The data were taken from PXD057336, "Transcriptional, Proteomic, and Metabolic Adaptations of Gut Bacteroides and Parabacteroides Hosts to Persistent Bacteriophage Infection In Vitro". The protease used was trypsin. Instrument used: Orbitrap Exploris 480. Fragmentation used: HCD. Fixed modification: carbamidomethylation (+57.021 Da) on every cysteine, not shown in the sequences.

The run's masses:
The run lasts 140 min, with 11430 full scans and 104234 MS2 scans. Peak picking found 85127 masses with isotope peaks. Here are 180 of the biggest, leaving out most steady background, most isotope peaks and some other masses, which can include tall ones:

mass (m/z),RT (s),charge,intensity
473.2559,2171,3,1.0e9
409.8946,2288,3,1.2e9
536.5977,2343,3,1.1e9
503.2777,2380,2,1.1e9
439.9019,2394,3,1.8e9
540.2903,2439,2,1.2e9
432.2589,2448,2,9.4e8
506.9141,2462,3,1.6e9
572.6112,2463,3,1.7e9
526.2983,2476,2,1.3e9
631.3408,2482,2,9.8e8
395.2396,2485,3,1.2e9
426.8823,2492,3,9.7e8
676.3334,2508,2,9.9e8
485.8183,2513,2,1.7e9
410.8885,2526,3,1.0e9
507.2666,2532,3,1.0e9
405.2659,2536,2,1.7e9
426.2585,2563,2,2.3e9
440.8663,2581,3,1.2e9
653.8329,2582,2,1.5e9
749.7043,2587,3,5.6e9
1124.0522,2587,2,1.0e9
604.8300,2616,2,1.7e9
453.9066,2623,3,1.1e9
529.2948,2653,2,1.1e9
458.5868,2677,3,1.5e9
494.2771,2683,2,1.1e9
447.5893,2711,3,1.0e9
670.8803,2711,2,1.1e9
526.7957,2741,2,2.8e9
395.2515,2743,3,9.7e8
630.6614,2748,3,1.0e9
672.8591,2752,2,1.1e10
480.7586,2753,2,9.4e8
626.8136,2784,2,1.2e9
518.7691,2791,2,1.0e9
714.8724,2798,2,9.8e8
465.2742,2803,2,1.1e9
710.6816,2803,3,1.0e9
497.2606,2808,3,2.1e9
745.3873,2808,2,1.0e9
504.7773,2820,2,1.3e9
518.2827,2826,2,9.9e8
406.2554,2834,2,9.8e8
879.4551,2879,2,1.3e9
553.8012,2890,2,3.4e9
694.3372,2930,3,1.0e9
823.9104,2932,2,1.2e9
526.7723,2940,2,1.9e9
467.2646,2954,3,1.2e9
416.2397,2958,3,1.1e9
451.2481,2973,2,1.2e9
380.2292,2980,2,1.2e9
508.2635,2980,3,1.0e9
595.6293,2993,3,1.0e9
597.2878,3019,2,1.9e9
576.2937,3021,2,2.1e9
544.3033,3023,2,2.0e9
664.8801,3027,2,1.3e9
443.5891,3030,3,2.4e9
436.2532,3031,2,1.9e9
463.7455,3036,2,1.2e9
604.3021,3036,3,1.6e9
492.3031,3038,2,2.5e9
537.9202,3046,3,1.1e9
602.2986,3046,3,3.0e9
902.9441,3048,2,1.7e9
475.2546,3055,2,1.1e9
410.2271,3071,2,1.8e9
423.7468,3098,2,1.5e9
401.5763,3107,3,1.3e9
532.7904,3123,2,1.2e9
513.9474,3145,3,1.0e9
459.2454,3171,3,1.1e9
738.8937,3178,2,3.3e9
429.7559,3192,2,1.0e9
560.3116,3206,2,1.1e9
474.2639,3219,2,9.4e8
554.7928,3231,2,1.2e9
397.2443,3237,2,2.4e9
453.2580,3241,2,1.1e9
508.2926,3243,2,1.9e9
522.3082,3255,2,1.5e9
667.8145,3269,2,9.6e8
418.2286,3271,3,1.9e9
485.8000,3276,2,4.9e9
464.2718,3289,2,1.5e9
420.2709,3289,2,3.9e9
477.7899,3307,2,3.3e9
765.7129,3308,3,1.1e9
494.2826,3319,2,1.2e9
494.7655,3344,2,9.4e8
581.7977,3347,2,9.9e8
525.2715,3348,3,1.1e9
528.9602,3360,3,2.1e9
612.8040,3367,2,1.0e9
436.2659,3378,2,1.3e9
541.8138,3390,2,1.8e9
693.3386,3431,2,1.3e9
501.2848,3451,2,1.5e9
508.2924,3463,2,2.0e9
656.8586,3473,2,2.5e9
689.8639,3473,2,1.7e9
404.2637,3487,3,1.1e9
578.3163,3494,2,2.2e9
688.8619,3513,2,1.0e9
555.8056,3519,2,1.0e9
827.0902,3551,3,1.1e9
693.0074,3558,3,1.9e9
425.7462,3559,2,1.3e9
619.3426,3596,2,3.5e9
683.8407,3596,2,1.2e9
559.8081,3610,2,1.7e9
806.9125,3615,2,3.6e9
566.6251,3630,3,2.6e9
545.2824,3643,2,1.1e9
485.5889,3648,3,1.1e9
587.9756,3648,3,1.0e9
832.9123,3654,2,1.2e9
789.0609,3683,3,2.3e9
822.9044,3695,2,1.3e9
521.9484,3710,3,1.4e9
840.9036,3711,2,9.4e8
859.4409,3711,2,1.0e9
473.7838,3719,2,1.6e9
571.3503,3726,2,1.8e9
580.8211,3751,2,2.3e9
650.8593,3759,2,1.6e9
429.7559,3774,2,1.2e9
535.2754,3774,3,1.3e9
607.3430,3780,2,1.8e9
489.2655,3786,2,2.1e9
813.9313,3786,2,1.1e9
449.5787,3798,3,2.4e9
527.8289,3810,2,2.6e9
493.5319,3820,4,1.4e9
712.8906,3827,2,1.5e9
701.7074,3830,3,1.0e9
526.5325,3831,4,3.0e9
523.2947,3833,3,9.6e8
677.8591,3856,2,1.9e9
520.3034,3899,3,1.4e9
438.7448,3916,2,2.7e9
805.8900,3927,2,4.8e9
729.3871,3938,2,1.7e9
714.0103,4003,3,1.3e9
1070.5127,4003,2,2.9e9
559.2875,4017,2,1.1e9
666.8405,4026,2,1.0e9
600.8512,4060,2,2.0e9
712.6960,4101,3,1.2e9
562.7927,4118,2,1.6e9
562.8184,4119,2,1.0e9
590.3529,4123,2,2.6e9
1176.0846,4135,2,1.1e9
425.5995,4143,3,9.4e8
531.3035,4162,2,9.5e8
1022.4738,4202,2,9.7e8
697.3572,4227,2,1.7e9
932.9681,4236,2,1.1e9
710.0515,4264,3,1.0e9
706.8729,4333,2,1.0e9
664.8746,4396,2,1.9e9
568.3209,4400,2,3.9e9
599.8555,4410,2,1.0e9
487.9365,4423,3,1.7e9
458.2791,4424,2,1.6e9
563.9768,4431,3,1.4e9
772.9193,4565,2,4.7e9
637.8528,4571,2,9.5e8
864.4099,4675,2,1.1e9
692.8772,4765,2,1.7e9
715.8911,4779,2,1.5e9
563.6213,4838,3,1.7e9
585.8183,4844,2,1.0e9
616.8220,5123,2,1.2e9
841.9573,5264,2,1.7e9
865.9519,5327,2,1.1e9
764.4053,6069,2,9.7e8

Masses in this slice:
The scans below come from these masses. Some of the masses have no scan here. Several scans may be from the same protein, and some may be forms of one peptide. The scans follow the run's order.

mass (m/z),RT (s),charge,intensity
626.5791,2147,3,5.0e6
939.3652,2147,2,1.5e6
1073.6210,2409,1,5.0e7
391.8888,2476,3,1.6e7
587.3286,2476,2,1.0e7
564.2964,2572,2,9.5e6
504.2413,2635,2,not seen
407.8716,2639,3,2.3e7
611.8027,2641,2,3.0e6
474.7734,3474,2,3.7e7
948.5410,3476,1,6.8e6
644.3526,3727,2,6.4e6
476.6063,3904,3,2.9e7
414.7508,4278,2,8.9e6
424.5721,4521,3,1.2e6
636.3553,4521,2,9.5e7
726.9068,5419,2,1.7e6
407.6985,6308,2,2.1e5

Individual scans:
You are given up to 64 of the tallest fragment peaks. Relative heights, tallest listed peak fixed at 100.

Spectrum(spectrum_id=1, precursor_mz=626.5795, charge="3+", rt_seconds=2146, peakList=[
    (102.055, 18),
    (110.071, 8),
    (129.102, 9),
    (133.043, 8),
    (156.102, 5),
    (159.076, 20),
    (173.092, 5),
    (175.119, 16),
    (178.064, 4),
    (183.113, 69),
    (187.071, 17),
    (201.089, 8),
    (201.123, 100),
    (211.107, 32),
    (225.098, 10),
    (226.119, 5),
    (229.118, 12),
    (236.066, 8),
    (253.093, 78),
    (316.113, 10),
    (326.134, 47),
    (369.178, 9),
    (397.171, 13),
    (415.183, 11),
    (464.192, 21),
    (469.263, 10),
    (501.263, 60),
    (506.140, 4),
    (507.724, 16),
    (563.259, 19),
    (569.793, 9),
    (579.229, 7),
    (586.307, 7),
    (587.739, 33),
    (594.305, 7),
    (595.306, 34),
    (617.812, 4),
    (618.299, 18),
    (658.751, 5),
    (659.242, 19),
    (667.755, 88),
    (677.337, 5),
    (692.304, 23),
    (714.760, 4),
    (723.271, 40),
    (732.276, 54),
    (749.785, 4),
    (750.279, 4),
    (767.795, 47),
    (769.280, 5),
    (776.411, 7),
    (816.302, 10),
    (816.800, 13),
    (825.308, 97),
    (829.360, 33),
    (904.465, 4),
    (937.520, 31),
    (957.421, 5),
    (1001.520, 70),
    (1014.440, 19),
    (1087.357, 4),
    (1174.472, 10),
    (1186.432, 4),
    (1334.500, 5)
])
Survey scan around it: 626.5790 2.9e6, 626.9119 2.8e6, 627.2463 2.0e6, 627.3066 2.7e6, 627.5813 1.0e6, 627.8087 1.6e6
Assignments:
* 102.06 = a1
* 110.07 = imm. H
* 133.04 = imm. C(cam)
* 159.08 = int. DA-CO
* 175.12 = y1
* 187.07 = int. DA
* 201.12 = a2
* 211.11 = b2-H2O
* 229.12 = b2
* 316.11 = int. DAE
* 326.13 = b3-H2O
* 397.17 = b4-H2O
* 415.18 = b4
* 464.19 = y3
* 507.72 = y8^2+
* 563.26 = y4
* 579.23 = y9-NH3^2+
* 587.74 = y9^2+
* 658.75 = y10-H2O^2+
* 659.24 = y10-NH3^2+
* 667.76 = y10^2+
* 692.30 = y5
* 723.27 = y11-H2O^2+
* 732.28 = y11^2+
* 767.80 = y12^2+
* 816.30 = y13-H2O^2+
* 816.80 = y13-NH3^2+
* 825.31 = y13^2+
* 829.36 = y6
* 957.42 = y7
* 1014.44 = y8
* 1174.47 = y9
* 1186.43 = b10
* 1334.50 = y10
Candidate peptides:
* EVDAECCGQHEVCER	almost certain
Source protein: Phospholipase (DWX27_11565, A0A3E4KSF2, Bacteroides intestinalis)
Likely co-fragmented peptide: DHPQVM[Oxidation]NAAVR, 2+, precursor 627.31. Ions: b2 253.09, y6 677.34, y7 776.41, y8 904.47, y9 1001.52

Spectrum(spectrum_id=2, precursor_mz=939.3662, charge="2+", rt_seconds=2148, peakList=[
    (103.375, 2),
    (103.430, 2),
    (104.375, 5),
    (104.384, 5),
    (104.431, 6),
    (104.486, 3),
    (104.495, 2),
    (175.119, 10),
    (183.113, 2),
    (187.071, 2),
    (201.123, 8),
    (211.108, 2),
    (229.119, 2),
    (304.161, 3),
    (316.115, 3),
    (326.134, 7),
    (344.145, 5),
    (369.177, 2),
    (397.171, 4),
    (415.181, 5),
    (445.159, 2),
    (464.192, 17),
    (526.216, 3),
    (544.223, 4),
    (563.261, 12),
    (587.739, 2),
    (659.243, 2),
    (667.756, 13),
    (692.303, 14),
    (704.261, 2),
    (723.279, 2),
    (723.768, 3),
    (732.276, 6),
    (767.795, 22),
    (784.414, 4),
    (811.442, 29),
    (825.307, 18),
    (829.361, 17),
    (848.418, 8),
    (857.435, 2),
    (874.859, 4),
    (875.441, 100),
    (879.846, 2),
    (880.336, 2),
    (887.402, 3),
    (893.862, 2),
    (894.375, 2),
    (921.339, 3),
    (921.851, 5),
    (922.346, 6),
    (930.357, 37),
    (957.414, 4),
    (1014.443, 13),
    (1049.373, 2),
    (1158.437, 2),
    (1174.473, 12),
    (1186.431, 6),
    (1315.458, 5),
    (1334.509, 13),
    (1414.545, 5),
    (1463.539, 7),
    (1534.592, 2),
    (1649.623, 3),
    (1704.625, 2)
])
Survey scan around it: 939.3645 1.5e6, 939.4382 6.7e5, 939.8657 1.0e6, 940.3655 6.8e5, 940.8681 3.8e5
Same neutral mass as scan 1, in a different charge state and at about the same time. Shared peaks include scan 1's y8, y9, y9^2+, y10, y10^2+, y11^2+, y12^2+ and y13^2+.
Assignments:
* 175.12 = y1
* 187.07 = int. DA
* 201.12 = a2
* 211.11 = b2-H2O
* 229.12 = b2
* 304.16 = y2
* 316.12 = int. DAE
* 326.13 = b3-H2O
* 344.15 = b3
* 397.17 = b4-H2O
* 415.18 = b4
* 464.19 = y3
* 526.22 = b5-H2O
* 544.22 = b5
* 563.26 = y4
* 587.74 = y9^2+
* 659.24 = y10-NH3^2+
* 667.76 = y10^2+
* 692.30 = y5
* 704.26 = b6
* 723.28 = y11-H2O^2+
* 723.77 = y11-NH3^2+
* 732.28 = y11^2+
* 767.80 = y12^2+
* 825.31 = y13^2+
* 829.36 = y6
* 930.36 = parent-H2O^2+
* 957.41 = y7
* 1014.44 = y8
* 1049.37 = b9
* 1158.44 = a10
* 1174.47 = y9
* 1186.43 = b10
* 1315.46 = b11
* 1334.51 = y10
* 1414.55 = b12
* 1463.54 = y11
* 1534.59 = y12
* 1649.62 = y13
Candidate peptides:
* EVDAECCGQHEVCER	almost certain
Source protein: Phospholipase (DWX27_11565, A0A3E4KSF2, Bacteroides intestinalis)

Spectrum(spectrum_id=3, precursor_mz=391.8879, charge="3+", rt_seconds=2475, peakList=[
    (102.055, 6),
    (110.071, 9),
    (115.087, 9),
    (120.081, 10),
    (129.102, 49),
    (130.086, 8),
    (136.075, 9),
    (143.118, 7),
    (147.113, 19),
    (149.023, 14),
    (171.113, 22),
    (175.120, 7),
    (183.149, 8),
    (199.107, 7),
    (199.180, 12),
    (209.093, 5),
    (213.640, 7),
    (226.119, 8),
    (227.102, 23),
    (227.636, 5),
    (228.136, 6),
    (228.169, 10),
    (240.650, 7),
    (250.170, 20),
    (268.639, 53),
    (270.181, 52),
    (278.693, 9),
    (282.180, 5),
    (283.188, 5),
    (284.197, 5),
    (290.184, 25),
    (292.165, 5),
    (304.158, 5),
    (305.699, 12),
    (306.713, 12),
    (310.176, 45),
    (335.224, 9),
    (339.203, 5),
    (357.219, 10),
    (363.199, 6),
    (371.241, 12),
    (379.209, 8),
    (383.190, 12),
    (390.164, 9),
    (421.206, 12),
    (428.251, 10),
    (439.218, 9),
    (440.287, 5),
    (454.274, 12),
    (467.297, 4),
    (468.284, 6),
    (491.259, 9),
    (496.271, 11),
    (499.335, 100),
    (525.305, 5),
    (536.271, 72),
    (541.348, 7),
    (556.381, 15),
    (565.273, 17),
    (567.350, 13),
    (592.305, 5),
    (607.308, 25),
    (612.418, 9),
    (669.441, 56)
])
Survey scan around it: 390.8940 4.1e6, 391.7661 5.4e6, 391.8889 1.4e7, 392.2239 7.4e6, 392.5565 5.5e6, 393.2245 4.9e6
Assignments:
* 102.06 = imm. E
* 129.10 = y1-H2O
* 130.09 = y1-NH3
* 136.08 = imm. Y
* 147.11 = y1
* 227.64 = b4^2+
* 228.17 = b2
* 268.64 = y4^2+
* 282.18 = int. PIA
* 292.17 = y2-H2O
* 304.16 = y5^2+
* 310.18 = y2
* 339.20 = b3-H2O
* 390.16 = int. PEY
* 421.21 = y3-H2O
* 439.22 = y3
* 468.28 = int. KEPI
* 536.27 = y4
* 567.35 = b5
* 607.31 = y5
Candidate peptides:
* VKEPIAPEYK	almost certain
Source protein: Alanine dehydrogenase (ald, A0A415A1W5, Bacteroides intestinalis)
Likely co-fragmented peptide: KLPQLTQSTR, 3+, precursor 391.23. Ions: y1 175.12, y3 363.20, b4 467.30, y4 491.26, y5 592.31

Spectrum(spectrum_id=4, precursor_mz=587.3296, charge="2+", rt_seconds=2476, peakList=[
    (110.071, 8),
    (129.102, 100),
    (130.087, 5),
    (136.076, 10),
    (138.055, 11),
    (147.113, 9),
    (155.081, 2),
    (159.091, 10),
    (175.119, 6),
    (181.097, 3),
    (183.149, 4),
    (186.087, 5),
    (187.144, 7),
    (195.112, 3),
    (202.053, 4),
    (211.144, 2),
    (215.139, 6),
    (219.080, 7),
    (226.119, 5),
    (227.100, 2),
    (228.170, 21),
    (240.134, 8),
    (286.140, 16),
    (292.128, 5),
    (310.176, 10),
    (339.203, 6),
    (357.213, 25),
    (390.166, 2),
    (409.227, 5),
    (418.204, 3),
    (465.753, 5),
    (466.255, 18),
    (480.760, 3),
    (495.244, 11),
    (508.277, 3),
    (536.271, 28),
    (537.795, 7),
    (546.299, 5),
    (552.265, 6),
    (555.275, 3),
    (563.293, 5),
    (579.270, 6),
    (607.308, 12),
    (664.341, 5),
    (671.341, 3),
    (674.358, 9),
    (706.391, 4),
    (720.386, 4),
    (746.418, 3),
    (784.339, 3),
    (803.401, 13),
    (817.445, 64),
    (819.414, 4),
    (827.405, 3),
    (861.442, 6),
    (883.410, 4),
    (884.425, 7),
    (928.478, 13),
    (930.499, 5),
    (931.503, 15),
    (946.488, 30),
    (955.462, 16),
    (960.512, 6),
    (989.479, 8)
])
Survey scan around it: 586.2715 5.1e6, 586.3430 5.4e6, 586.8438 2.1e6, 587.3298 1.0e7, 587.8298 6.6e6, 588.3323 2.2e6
Same neutral mass as scan 3, at another charge and at about the same time. The peaks in common include that scan's b2, y1, y2, y4 and y5.
Assignments:
* 129.10 = y1-H2O
* 130.09 = y1-NH3
* 136.08 = imm. Y
* 147.11 = y1
* 211.14 = b2-NH3
* 228.17 = b2
* 310.18 = y2
* 339.20 = b3-H2O
* 357.21 = b3
* 390.17 = int. PEY
* 409.23 = y7^2+
* 508.28 = int. PIAPE
* 536.27 = y4
* 537.80 = y9^2+
* 607.31 = y5
* 671.34 = int. PIAPEY
* 720.39 = y6
* 817.45 = y7
* 928.48 = y8-H2O
* 946.49 = y8
Candidate peptides:
* VKEPIAPEYK	almost certain
Source protein: Alanine dehydrogenase (ald, A0A415A1W5, Bacteroides intestinalis)
Likely co-fragmented peptide: AM[Oxidation]AGYTPYQR, 2+, precursor 587.27. Ions: y1 175.12, b2 219.08, y4 563.29, y5 664.34, y6 827.41, y7 884.43, y8 955.46

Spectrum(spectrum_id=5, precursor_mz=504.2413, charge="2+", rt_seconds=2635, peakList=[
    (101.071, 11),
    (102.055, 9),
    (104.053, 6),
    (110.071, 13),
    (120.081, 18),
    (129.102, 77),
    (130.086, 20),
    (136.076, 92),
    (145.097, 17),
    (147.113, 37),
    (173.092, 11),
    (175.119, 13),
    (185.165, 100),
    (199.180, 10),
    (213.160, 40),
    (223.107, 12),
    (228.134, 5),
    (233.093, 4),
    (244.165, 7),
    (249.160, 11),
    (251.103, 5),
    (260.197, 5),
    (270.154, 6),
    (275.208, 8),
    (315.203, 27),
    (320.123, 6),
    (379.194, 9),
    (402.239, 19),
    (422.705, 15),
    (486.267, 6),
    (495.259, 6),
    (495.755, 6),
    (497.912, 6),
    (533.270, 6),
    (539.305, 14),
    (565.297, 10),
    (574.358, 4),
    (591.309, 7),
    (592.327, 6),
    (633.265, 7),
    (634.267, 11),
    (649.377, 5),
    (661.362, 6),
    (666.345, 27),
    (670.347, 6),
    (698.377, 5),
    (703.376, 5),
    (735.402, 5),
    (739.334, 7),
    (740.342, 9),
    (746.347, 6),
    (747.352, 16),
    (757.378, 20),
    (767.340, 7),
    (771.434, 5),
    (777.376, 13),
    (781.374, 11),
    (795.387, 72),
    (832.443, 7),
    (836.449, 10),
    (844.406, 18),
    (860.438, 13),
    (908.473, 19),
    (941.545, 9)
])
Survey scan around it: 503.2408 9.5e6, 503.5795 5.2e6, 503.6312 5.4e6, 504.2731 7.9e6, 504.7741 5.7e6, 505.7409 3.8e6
Assignments:
* 104.05 = imm. M
* 110.07 = imm. H
* 136.08 = imm. Y
* 175.12 = y1
* 223.11 = a2
* 233.09 = b2-H2O
* 251.10 = b2
* 270.15 = y4^2+
* 320.12 = b3-H2O
* 379.19 = y6^2+
* 402.24 = y3
* 422.71 = y7^2+
* 539.31 = y4
* 670.35 = y5
* 740.34 = y6-NH3
* 757.38 = y6
* 844.41 = y7
Candidate peptides:
* YSSMHNIR	almost certain
Source protein: Alanine dehydrogenase (ald, A0A415A1W5, Bacteroides intestinalis)

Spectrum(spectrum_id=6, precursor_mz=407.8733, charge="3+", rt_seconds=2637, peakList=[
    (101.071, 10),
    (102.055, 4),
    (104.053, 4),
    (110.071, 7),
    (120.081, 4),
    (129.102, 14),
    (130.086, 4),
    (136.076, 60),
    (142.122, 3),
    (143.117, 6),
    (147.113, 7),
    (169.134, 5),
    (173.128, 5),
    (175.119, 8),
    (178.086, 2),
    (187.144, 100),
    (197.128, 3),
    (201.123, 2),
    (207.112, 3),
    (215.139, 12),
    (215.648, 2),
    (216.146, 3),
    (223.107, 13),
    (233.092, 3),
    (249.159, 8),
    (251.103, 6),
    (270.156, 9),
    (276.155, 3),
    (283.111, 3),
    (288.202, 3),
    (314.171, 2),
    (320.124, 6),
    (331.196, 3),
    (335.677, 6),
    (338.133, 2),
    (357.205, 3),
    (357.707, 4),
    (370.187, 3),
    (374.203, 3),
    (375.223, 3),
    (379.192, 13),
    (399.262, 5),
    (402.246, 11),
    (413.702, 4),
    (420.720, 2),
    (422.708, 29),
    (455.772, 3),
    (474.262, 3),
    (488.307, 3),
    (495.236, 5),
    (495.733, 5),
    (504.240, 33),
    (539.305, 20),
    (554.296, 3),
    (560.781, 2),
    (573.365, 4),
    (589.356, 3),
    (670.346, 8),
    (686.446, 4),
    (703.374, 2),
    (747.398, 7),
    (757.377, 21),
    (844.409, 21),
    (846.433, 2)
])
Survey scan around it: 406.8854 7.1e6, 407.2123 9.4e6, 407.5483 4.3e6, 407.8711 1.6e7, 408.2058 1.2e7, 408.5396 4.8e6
Against scan 5, the neutral mass is about 214.13 Da heavier. The peaks in common include scan 5's y3, y4, y4^2+, y5, y6, y6^2+, y7 and y7^2+.
Assignments:
* 104.05 = imm. M
* 110.07 = imm. H
* 136.08 = imm. Y
* 175.12 = y1
* 187.14 = a2
* 197.13 = b2-H2O
* 215.14 = b2
* 223.11 = int. YS-CO
* 233.09 = int. YS-H2O
* 251.10 = int. YS
* 270.16 = y4^2+
* 288.20 = y2
* 320.12 = int. YSS-H2O
* 335.68 = y5^2+
* 338.13 = int. YSS
* 370.19 = y6-H2O^2+
* 379.19 = y6^2+
* 402.25 = y3
* 413.70 = y7-H2O^2+
* 422.71 = y7^2+
* 495.24 = y8-H2O^2+
* 504.24 = y8^2+
* 539.31 = y4
* 560.78 = y9^2+
* 670.35 = y5
* 757.38 = y6
* 844.41 = y7
Candidate peptides:
* TLYSSMHNIR	almost certain
Source protein: Alanine dehydrogenase (ald, A0A415A1W5, Bacteroides intestinalis)

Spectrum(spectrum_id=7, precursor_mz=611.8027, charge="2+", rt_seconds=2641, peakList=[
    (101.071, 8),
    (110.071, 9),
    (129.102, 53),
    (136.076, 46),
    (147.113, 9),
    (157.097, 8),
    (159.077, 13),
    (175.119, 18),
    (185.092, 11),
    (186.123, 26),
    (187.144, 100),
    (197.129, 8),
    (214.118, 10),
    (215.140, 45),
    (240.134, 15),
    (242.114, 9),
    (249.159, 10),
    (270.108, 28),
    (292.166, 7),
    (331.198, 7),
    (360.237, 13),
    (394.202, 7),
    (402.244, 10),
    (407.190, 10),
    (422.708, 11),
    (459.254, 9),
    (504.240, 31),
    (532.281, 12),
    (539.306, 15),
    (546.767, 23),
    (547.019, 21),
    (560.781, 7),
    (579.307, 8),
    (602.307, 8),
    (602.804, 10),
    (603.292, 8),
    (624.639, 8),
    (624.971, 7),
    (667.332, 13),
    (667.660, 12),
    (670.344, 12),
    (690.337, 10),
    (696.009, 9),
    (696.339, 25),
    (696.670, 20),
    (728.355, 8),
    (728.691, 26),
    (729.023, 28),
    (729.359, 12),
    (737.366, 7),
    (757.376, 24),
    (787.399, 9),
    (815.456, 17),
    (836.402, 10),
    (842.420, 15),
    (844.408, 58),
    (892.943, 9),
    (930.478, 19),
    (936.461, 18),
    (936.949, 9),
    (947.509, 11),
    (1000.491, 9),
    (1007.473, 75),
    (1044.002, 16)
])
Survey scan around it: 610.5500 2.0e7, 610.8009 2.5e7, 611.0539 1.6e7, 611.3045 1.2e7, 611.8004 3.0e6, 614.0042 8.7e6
Assignments:
* 110.07 = imm. H
* 136.08 = imm. Y
* 175.12 = y1
* 187.14 = a2
* 197.13 = b2-H2O
* 215.14 = b2
* 402.24 = y3
* 422.71 = y7^2+
* 504.24 = y8^2+
* 539.31 = y4
* 560.78 = y9^2+
* 670.34 = y5
* 757.38 = y6
* 844.41 = y7
* 1007.47 = y8
Candidate peptides:
* TLYSSMHNIR with an M+1 precursor	highly likely
Source protein: Alanine dehydrogenase (ald, A0A415A1W5, Bacteroides intestinalis)

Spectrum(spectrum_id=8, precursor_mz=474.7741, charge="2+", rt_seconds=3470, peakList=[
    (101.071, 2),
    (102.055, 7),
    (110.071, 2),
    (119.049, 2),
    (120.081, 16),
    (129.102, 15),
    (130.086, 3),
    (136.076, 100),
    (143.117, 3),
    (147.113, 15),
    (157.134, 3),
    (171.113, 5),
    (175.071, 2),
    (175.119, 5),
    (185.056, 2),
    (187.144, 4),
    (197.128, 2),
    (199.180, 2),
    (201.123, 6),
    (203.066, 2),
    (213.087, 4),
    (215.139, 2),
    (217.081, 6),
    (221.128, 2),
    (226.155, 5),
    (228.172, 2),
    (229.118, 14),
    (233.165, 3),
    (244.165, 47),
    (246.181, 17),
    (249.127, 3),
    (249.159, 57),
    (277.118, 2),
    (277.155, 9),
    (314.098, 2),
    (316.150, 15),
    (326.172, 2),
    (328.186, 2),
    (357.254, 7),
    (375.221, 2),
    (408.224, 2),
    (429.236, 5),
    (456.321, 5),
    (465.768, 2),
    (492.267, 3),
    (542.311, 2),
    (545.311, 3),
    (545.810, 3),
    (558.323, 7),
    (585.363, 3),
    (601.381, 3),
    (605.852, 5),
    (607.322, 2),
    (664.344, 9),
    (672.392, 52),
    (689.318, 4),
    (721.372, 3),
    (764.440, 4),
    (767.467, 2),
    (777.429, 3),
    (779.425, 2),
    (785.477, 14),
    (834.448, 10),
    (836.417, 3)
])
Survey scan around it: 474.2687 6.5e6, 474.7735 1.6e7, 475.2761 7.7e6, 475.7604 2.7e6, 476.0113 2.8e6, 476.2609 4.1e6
Assignments:
* 102.06 = imm. E
* 129.10 = y1-H2O
* 130.09 = y1-NH3
* 136.08 = imm. Y
* 147.11 = y1
* 201.12 = int. LS
* 217.08 = int. SE
* 226.16 = y2-H2O
* 229.12 = int. EV
* 244.17 = y2
* 249.16 = a2
* 277.16 = b2
* 316.15 = int. SEV
* 328.19 = y6-NH3^2+
* 429.24 = int. LSEV
* 456.32 = y4
* 465.77 = parent-H2O^2+
* 585.36 = y5
* 672.39 = y6
* 767.47 = y7-H2O
* 785.48 = y7
Candidate peptides:
* YLSEVLPK	almost certain
Source protein: Alanine dehydrogenase (ald, A0A415A1W5, Bacteroides intestinalis)
Likely co-fragmented peptide: IGLGAQFGGK, 2+, precursor 474.27. Ions: b2 171.11, y4 408.22, y6 607.32, y7 664.34, y8 777.43, y9 834.45

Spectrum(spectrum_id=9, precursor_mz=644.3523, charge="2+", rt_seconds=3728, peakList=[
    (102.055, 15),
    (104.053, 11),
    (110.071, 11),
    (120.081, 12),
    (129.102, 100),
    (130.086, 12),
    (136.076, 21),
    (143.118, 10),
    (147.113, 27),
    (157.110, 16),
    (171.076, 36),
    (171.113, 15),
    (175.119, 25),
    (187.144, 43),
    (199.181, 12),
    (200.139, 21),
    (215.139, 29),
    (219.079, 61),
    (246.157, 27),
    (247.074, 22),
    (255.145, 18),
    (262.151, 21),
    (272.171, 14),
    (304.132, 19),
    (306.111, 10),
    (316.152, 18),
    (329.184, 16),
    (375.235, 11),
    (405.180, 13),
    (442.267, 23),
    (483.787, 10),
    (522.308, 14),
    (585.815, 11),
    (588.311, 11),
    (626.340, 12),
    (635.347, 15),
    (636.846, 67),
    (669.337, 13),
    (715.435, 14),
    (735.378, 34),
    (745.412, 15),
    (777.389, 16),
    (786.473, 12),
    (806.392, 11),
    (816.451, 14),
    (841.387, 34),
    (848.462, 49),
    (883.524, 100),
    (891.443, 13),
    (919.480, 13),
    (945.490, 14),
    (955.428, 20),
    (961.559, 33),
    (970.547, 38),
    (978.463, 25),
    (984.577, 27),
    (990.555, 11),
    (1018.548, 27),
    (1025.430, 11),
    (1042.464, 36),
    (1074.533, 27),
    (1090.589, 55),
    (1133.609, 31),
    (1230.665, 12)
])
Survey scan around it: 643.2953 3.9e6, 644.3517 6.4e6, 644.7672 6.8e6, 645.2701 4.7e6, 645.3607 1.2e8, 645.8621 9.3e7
Assignments:
* 102.06 = imm. E
* 104.05 = imm. M
* 129.10 = a2
* 130.09 = y1-NH3
* 147.11 = y1
* 304.13 = b3
* 306.11 = int. GM[Oxidation]T
* 405.18 = b4
* 442.27 = y9^2+
* 483.79 = y10-H2O^2+
* 585.82 = y12-H2O^2+
* 635.35 = parent-H2O^2+
* 715.44 = y7
* 786.47 = y8
* 883.52 = y9
* 984.58 = y10
Candidate peptides:
* VGM[Oxidation]TPAGVAELVK	highly likely
Source protein: Alanine dehydrogenase (ald, A0A415A1W5, Bacteroides intestinalis)
Likely co-fragmented peptide: DMSNGDM[Oxidation]FLSR, 2+, precursor 644.77. Ions: y1 175.12, b2 247.07, y2 262.15, y3 375.24, y5 669.34, y7 841.39, y8 955.43, y9 1042.46

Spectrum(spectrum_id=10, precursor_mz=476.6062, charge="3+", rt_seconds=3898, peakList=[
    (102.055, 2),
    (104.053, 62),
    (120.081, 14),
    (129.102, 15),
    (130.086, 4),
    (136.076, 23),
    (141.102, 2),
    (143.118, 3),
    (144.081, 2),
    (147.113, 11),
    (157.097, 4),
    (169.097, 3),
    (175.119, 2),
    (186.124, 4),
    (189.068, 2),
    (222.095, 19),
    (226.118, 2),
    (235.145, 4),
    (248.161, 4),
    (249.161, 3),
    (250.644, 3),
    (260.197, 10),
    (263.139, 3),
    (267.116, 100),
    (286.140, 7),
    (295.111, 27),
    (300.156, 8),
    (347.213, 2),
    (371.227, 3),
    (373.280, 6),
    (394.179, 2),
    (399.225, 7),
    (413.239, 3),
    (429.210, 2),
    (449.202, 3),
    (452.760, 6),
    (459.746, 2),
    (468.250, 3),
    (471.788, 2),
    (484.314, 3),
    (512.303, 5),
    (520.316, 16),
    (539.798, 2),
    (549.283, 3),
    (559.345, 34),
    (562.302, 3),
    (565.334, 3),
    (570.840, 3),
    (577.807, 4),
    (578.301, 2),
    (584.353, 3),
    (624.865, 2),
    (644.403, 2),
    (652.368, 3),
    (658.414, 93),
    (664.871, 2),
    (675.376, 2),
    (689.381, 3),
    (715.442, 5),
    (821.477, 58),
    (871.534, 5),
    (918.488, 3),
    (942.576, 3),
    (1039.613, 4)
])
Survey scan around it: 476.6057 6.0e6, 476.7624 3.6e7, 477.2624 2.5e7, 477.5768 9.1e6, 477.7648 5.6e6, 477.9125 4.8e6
Assignments:
* 102.06 = imm. E
* 104.05 = imm. M
* 129.10 = a2
* 157.10 = b2
* 175.12 = y1
* 471.79 = y9^2+
* 520.32 = y10^2+
* 570.84 = y11^2+
* 644.40 = y5
* 664.87 = y13^2+
* 715.44 = y6
* 871.53 = y8
* 942.58 = y9
* 1039.61 = y10
Candidate peptides:
* VGMTPAGVAELVKR	almost certain
Source protein: Alanine dehydrogenase (ald, A0A415A1W5, Bacteroides intestinalis)
Likely co-fragmented peptide: MYVGEILK, 2+, precursor 476.76. Ions: y1 147.11, y2 260.20, b2 295.11, y3 373.28, b3 394.18, y5 559.35, y6 658.41, y7 821.48

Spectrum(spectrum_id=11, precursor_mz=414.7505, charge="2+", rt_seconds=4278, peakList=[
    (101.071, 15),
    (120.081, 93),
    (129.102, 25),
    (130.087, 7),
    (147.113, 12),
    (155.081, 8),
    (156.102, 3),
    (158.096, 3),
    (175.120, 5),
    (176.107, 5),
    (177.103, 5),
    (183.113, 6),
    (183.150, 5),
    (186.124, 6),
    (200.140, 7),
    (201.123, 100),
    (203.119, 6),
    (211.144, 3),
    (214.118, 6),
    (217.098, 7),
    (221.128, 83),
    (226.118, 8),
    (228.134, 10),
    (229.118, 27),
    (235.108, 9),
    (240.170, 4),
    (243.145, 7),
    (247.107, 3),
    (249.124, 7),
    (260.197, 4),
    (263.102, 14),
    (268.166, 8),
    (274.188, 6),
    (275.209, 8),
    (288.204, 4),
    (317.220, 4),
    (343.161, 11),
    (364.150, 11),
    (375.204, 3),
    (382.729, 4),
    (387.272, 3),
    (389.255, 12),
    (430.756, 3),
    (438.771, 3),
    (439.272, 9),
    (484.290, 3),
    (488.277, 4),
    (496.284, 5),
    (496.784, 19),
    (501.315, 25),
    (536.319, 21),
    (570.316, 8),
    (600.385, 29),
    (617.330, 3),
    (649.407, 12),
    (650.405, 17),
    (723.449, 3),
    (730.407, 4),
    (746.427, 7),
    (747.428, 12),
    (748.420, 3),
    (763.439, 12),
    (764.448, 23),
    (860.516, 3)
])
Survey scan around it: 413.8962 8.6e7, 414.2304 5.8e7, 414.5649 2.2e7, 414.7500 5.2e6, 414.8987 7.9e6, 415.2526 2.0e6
Assignments: nothing assigned
Candidate peptides: unidentified

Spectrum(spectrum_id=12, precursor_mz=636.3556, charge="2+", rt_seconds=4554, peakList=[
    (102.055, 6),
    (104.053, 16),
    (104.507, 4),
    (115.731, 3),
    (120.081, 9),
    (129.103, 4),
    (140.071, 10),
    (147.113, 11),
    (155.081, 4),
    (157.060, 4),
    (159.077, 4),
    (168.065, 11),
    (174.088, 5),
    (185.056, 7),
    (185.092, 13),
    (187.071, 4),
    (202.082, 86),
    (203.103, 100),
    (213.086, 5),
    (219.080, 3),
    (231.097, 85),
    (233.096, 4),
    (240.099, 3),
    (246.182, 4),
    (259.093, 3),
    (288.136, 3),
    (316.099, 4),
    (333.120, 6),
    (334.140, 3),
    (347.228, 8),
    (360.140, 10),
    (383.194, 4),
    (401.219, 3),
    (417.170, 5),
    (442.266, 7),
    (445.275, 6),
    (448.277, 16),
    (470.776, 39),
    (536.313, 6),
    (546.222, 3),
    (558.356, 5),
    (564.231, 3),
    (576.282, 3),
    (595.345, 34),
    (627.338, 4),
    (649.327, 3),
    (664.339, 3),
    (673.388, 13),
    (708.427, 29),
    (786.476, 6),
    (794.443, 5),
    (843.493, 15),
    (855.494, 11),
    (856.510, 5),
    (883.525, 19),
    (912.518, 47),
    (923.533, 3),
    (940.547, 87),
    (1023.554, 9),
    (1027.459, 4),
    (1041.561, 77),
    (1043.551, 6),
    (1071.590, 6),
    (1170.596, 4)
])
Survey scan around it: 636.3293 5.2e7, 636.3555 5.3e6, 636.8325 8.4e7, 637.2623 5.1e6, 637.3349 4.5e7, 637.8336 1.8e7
Compared with scan 9, this peptide measures about 15.99 Da lighter. Recurring here: that scan's y1, y8, y9 and y9^2+. Shifted by that mass: scan 9's b3 to 288.14.
Assignments:
* 102.06 = imm. E
* 104.05 = imm. M
* 129.10 = a2
* 147.11 = y1
* 246.18 = y2
* 288.14 = b3
* 442.27 = y9^2+
* 786.48 = y8
* 883.53 = y9
Candidate peptides:
* VGMTPAGVAELVK	highly likely
Source protein: Alanine dehydrogenase (ald, A0A415A1W5, Bacteroides intestinalis)
Likely co-fragmented peptide: TEEGFIFTTVK, 2+, precursor 636.33. Ions: b2 231.10, y3 347.23, b3 360.14, y4 448.28, b5 564.23, y5 595.35, y6 708.43, y7 855.49, y8 912.52, y9 1041.56

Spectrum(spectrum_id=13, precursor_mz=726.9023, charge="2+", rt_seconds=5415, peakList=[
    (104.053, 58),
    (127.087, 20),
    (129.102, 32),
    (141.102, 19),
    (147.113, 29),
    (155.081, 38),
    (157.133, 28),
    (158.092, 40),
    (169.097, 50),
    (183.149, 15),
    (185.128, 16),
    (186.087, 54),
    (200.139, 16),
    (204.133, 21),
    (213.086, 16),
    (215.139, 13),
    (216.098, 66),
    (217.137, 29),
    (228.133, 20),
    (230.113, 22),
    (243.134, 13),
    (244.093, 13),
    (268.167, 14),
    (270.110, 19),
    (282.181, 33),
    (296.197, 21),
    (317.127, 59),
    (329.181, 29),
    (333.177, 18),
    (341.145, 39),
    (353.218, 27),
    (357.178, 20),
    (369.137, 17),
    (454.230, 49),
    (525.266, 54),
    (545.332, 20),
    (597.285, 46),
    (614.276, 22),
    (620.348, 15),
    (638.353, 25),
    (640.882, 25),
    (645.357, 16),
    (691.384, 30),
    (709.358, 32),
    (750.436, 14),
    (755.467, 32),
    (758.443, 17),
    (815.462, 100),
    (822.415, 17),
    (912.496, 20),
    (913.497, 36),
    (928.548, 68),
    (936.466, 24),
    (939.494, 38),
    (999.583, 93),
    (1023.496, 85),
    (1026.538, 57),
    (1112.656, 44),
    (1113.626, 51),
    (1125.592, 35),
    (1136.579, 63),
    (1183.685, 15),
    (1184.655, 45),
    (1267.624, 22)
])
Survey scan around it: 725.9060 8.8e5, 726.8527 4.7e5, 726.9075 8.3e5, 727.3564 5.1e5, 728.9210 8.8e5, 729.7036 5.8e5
Assignments:
* 129.10 = y1-H2O
* 147.11 = y1
* 204.13 = y2
* 270.11 = b3
* 282.18 = int. PAL
* 333.18 = y3
* 341.15 = b4
* 353.22 = int. PALA
* 454.23 = b5
* 525.27 = b6
* 638.35 = b7
* 640.88 = y13^2+
* 645.36 = y6
* 758.44 = y7
* 815.46 = y8
* 928.55 = y9
* 999.58 = y10
* 1112.66 = y11
Candidate peptides:
* GDPALALGLNVVEGK	highly likely
Source protein: Alanine dehydrogenase (ald, A0A415A1W5, Bacteroides intestinalis)
Likely co-fragmented peptide: NAMLSNMACSLIK, 2+, precursor 726.85. Ions: b2 186.09, b3 317.13, y5 620.35, y6 691.38, y7 822.42, y8 936.47, y9 1023.50, y10 1136.58, y11 1267.62

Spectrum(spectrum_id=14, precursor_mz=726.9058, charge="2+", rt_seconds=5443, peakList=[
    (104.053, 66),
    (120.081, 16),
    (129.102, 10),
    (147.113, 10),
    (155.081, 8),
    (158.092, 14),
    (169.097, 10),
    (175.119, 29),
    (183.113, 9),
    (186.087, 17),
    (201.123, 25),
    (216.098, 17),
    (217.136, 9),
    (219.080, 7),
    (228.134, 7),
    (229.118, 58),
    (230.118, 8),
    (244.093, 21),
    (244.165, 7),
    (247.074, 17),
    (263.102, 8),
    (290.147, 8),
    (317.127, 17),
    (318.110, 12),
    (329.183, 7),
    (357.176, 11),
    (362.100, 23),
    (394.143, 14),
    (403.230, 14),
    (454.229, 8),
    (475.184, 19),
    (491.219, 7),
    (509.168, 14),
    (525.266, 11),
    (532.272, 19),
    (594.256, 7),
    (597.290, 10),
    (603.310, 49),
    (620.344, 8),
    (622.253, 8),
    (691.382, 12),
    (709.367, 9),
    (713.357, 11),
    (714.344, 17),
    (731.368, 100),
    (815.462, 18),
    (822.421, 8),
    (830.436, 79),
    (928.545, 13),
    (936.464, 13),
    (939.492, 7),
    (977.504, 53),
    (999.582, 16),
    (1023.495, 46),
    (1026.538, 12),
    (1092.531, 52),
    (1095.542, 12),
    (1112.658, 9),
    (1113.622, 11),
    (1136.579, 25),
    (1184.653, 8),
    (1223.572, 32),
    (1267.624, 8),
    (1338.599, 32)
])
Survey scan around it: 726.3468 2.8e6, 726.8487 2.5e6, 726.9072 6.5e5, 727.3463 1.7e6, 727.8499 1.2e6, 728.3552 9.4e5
The same precursor as scan 13 and at about the same time. Recurring here: scan 13's b5, b6, y1, y8, y9, y10 and y11.
Assignments:
* 129.10 = y1-H2O
* 147.11 = y1
* 454.23 = b5
* 525.27 = b6
* 620.34 = b7-H2O
* 815.46 = y8
* 928.55 = y9
* 999.58 = y10
* 1112.66 = y11
Candidate peptides:
* GDPALALGLNVVEGK	highly likely
Source protein: Alanine dehydrogenase (ald, A0A415A1W5, Bacteroides intestinalis)
Likely co-fragmented peptide: NAMLSNMACSLIK, 2+, precursor 726.85. Ions: b2 186.09, b3 317.13, y6 691.38, y7 822.42, y8 936.46, y9 1023.50, y10 1136.58, y11 1267.62

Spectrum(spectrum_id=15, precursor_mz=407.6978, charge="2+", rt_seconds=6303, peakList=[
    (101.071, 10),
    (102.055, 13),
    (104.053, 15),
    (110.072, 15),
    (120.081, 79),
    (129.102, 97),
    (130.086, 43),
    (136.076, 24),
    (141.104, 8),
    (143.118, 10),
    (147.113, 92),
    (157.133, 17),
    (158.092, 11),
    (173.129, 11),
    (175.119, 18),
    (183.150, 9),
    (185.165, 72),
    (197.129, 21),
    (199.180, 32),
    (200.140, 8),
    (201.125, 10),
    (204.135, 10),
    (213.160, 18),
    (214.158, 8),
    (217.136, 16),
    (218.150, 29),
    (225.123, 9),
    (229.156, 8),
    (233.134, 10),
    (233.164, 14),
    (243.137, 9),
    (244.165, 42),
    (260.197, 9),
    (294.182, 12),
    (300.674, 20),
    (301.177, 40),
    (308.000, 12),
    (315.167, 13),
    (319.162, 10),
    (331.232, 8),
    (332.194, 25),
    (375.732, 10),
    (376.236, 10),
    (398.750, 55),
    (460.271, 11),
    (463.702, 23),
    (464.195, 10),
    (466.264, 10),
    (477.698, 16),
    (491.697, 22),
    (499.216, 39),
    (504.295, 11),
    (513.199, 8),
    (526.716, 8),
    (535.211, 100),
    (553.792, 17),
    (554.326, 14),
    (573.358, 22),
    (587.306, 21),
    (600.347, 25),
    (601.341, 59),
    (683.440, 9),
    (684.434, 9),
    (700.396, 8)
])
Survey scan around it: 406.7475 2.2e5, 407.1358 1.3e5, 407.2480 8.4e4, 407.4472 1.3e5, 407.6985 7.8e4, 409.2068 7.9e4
Assignments: nothing assigned
Candidate peptides: no reliable match

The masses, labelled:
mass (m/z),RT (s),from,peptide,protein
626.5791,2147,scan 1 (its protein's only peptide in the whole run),EVDAECCGQHEVCER,Phospholipase (A0A3E4KSF2) (rests on one peptide)
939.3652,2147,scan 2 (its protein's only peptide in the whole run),EVDAECCGQHEVCER,Phospholipase (A0A3E4KSF2) (rests on one peptide)
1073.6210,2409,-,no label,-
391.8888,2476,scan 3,VKEPIAPEYK,ald
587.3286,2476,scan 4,VKEPIAPEYK,ald
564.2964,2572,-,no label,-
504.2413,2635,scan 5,YSSMHNIR,ald
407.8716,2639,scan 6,TLYSSMHNIR,ald
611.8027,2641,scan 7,TLYSSMHNIR with an M+1 precursor,ald
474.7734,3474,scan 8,YLSEVLPK,ald
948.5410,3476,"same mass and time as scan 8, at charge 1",YLSEVLPK,ald
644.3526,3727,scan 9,VGM[Oxidation]TPAGVAELVK,ald
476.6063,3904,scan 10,VGMTPAGVAELVKR,ald
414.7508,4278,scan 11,no label,-
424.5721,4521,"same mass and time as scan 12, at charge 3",VGMTPAGVAELVK,ald
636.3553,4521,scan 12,VGMTPAGVAELVK,ald
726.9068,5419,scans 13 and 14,GDPALALGLNVVEGK,ald
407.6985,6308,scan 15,no label,-

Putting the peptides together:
- Scans 3, 4, 5, 6, 7, 8, 9, 10, 12, 13 and 14: 7 peptides of Alanine dehydrogenase (ald, A0A415A1W5, Bacteroides intestinalis). These scans cover residues 16-29, 74-83, 206-213, 217-226 and 335-349 of its 368 residues.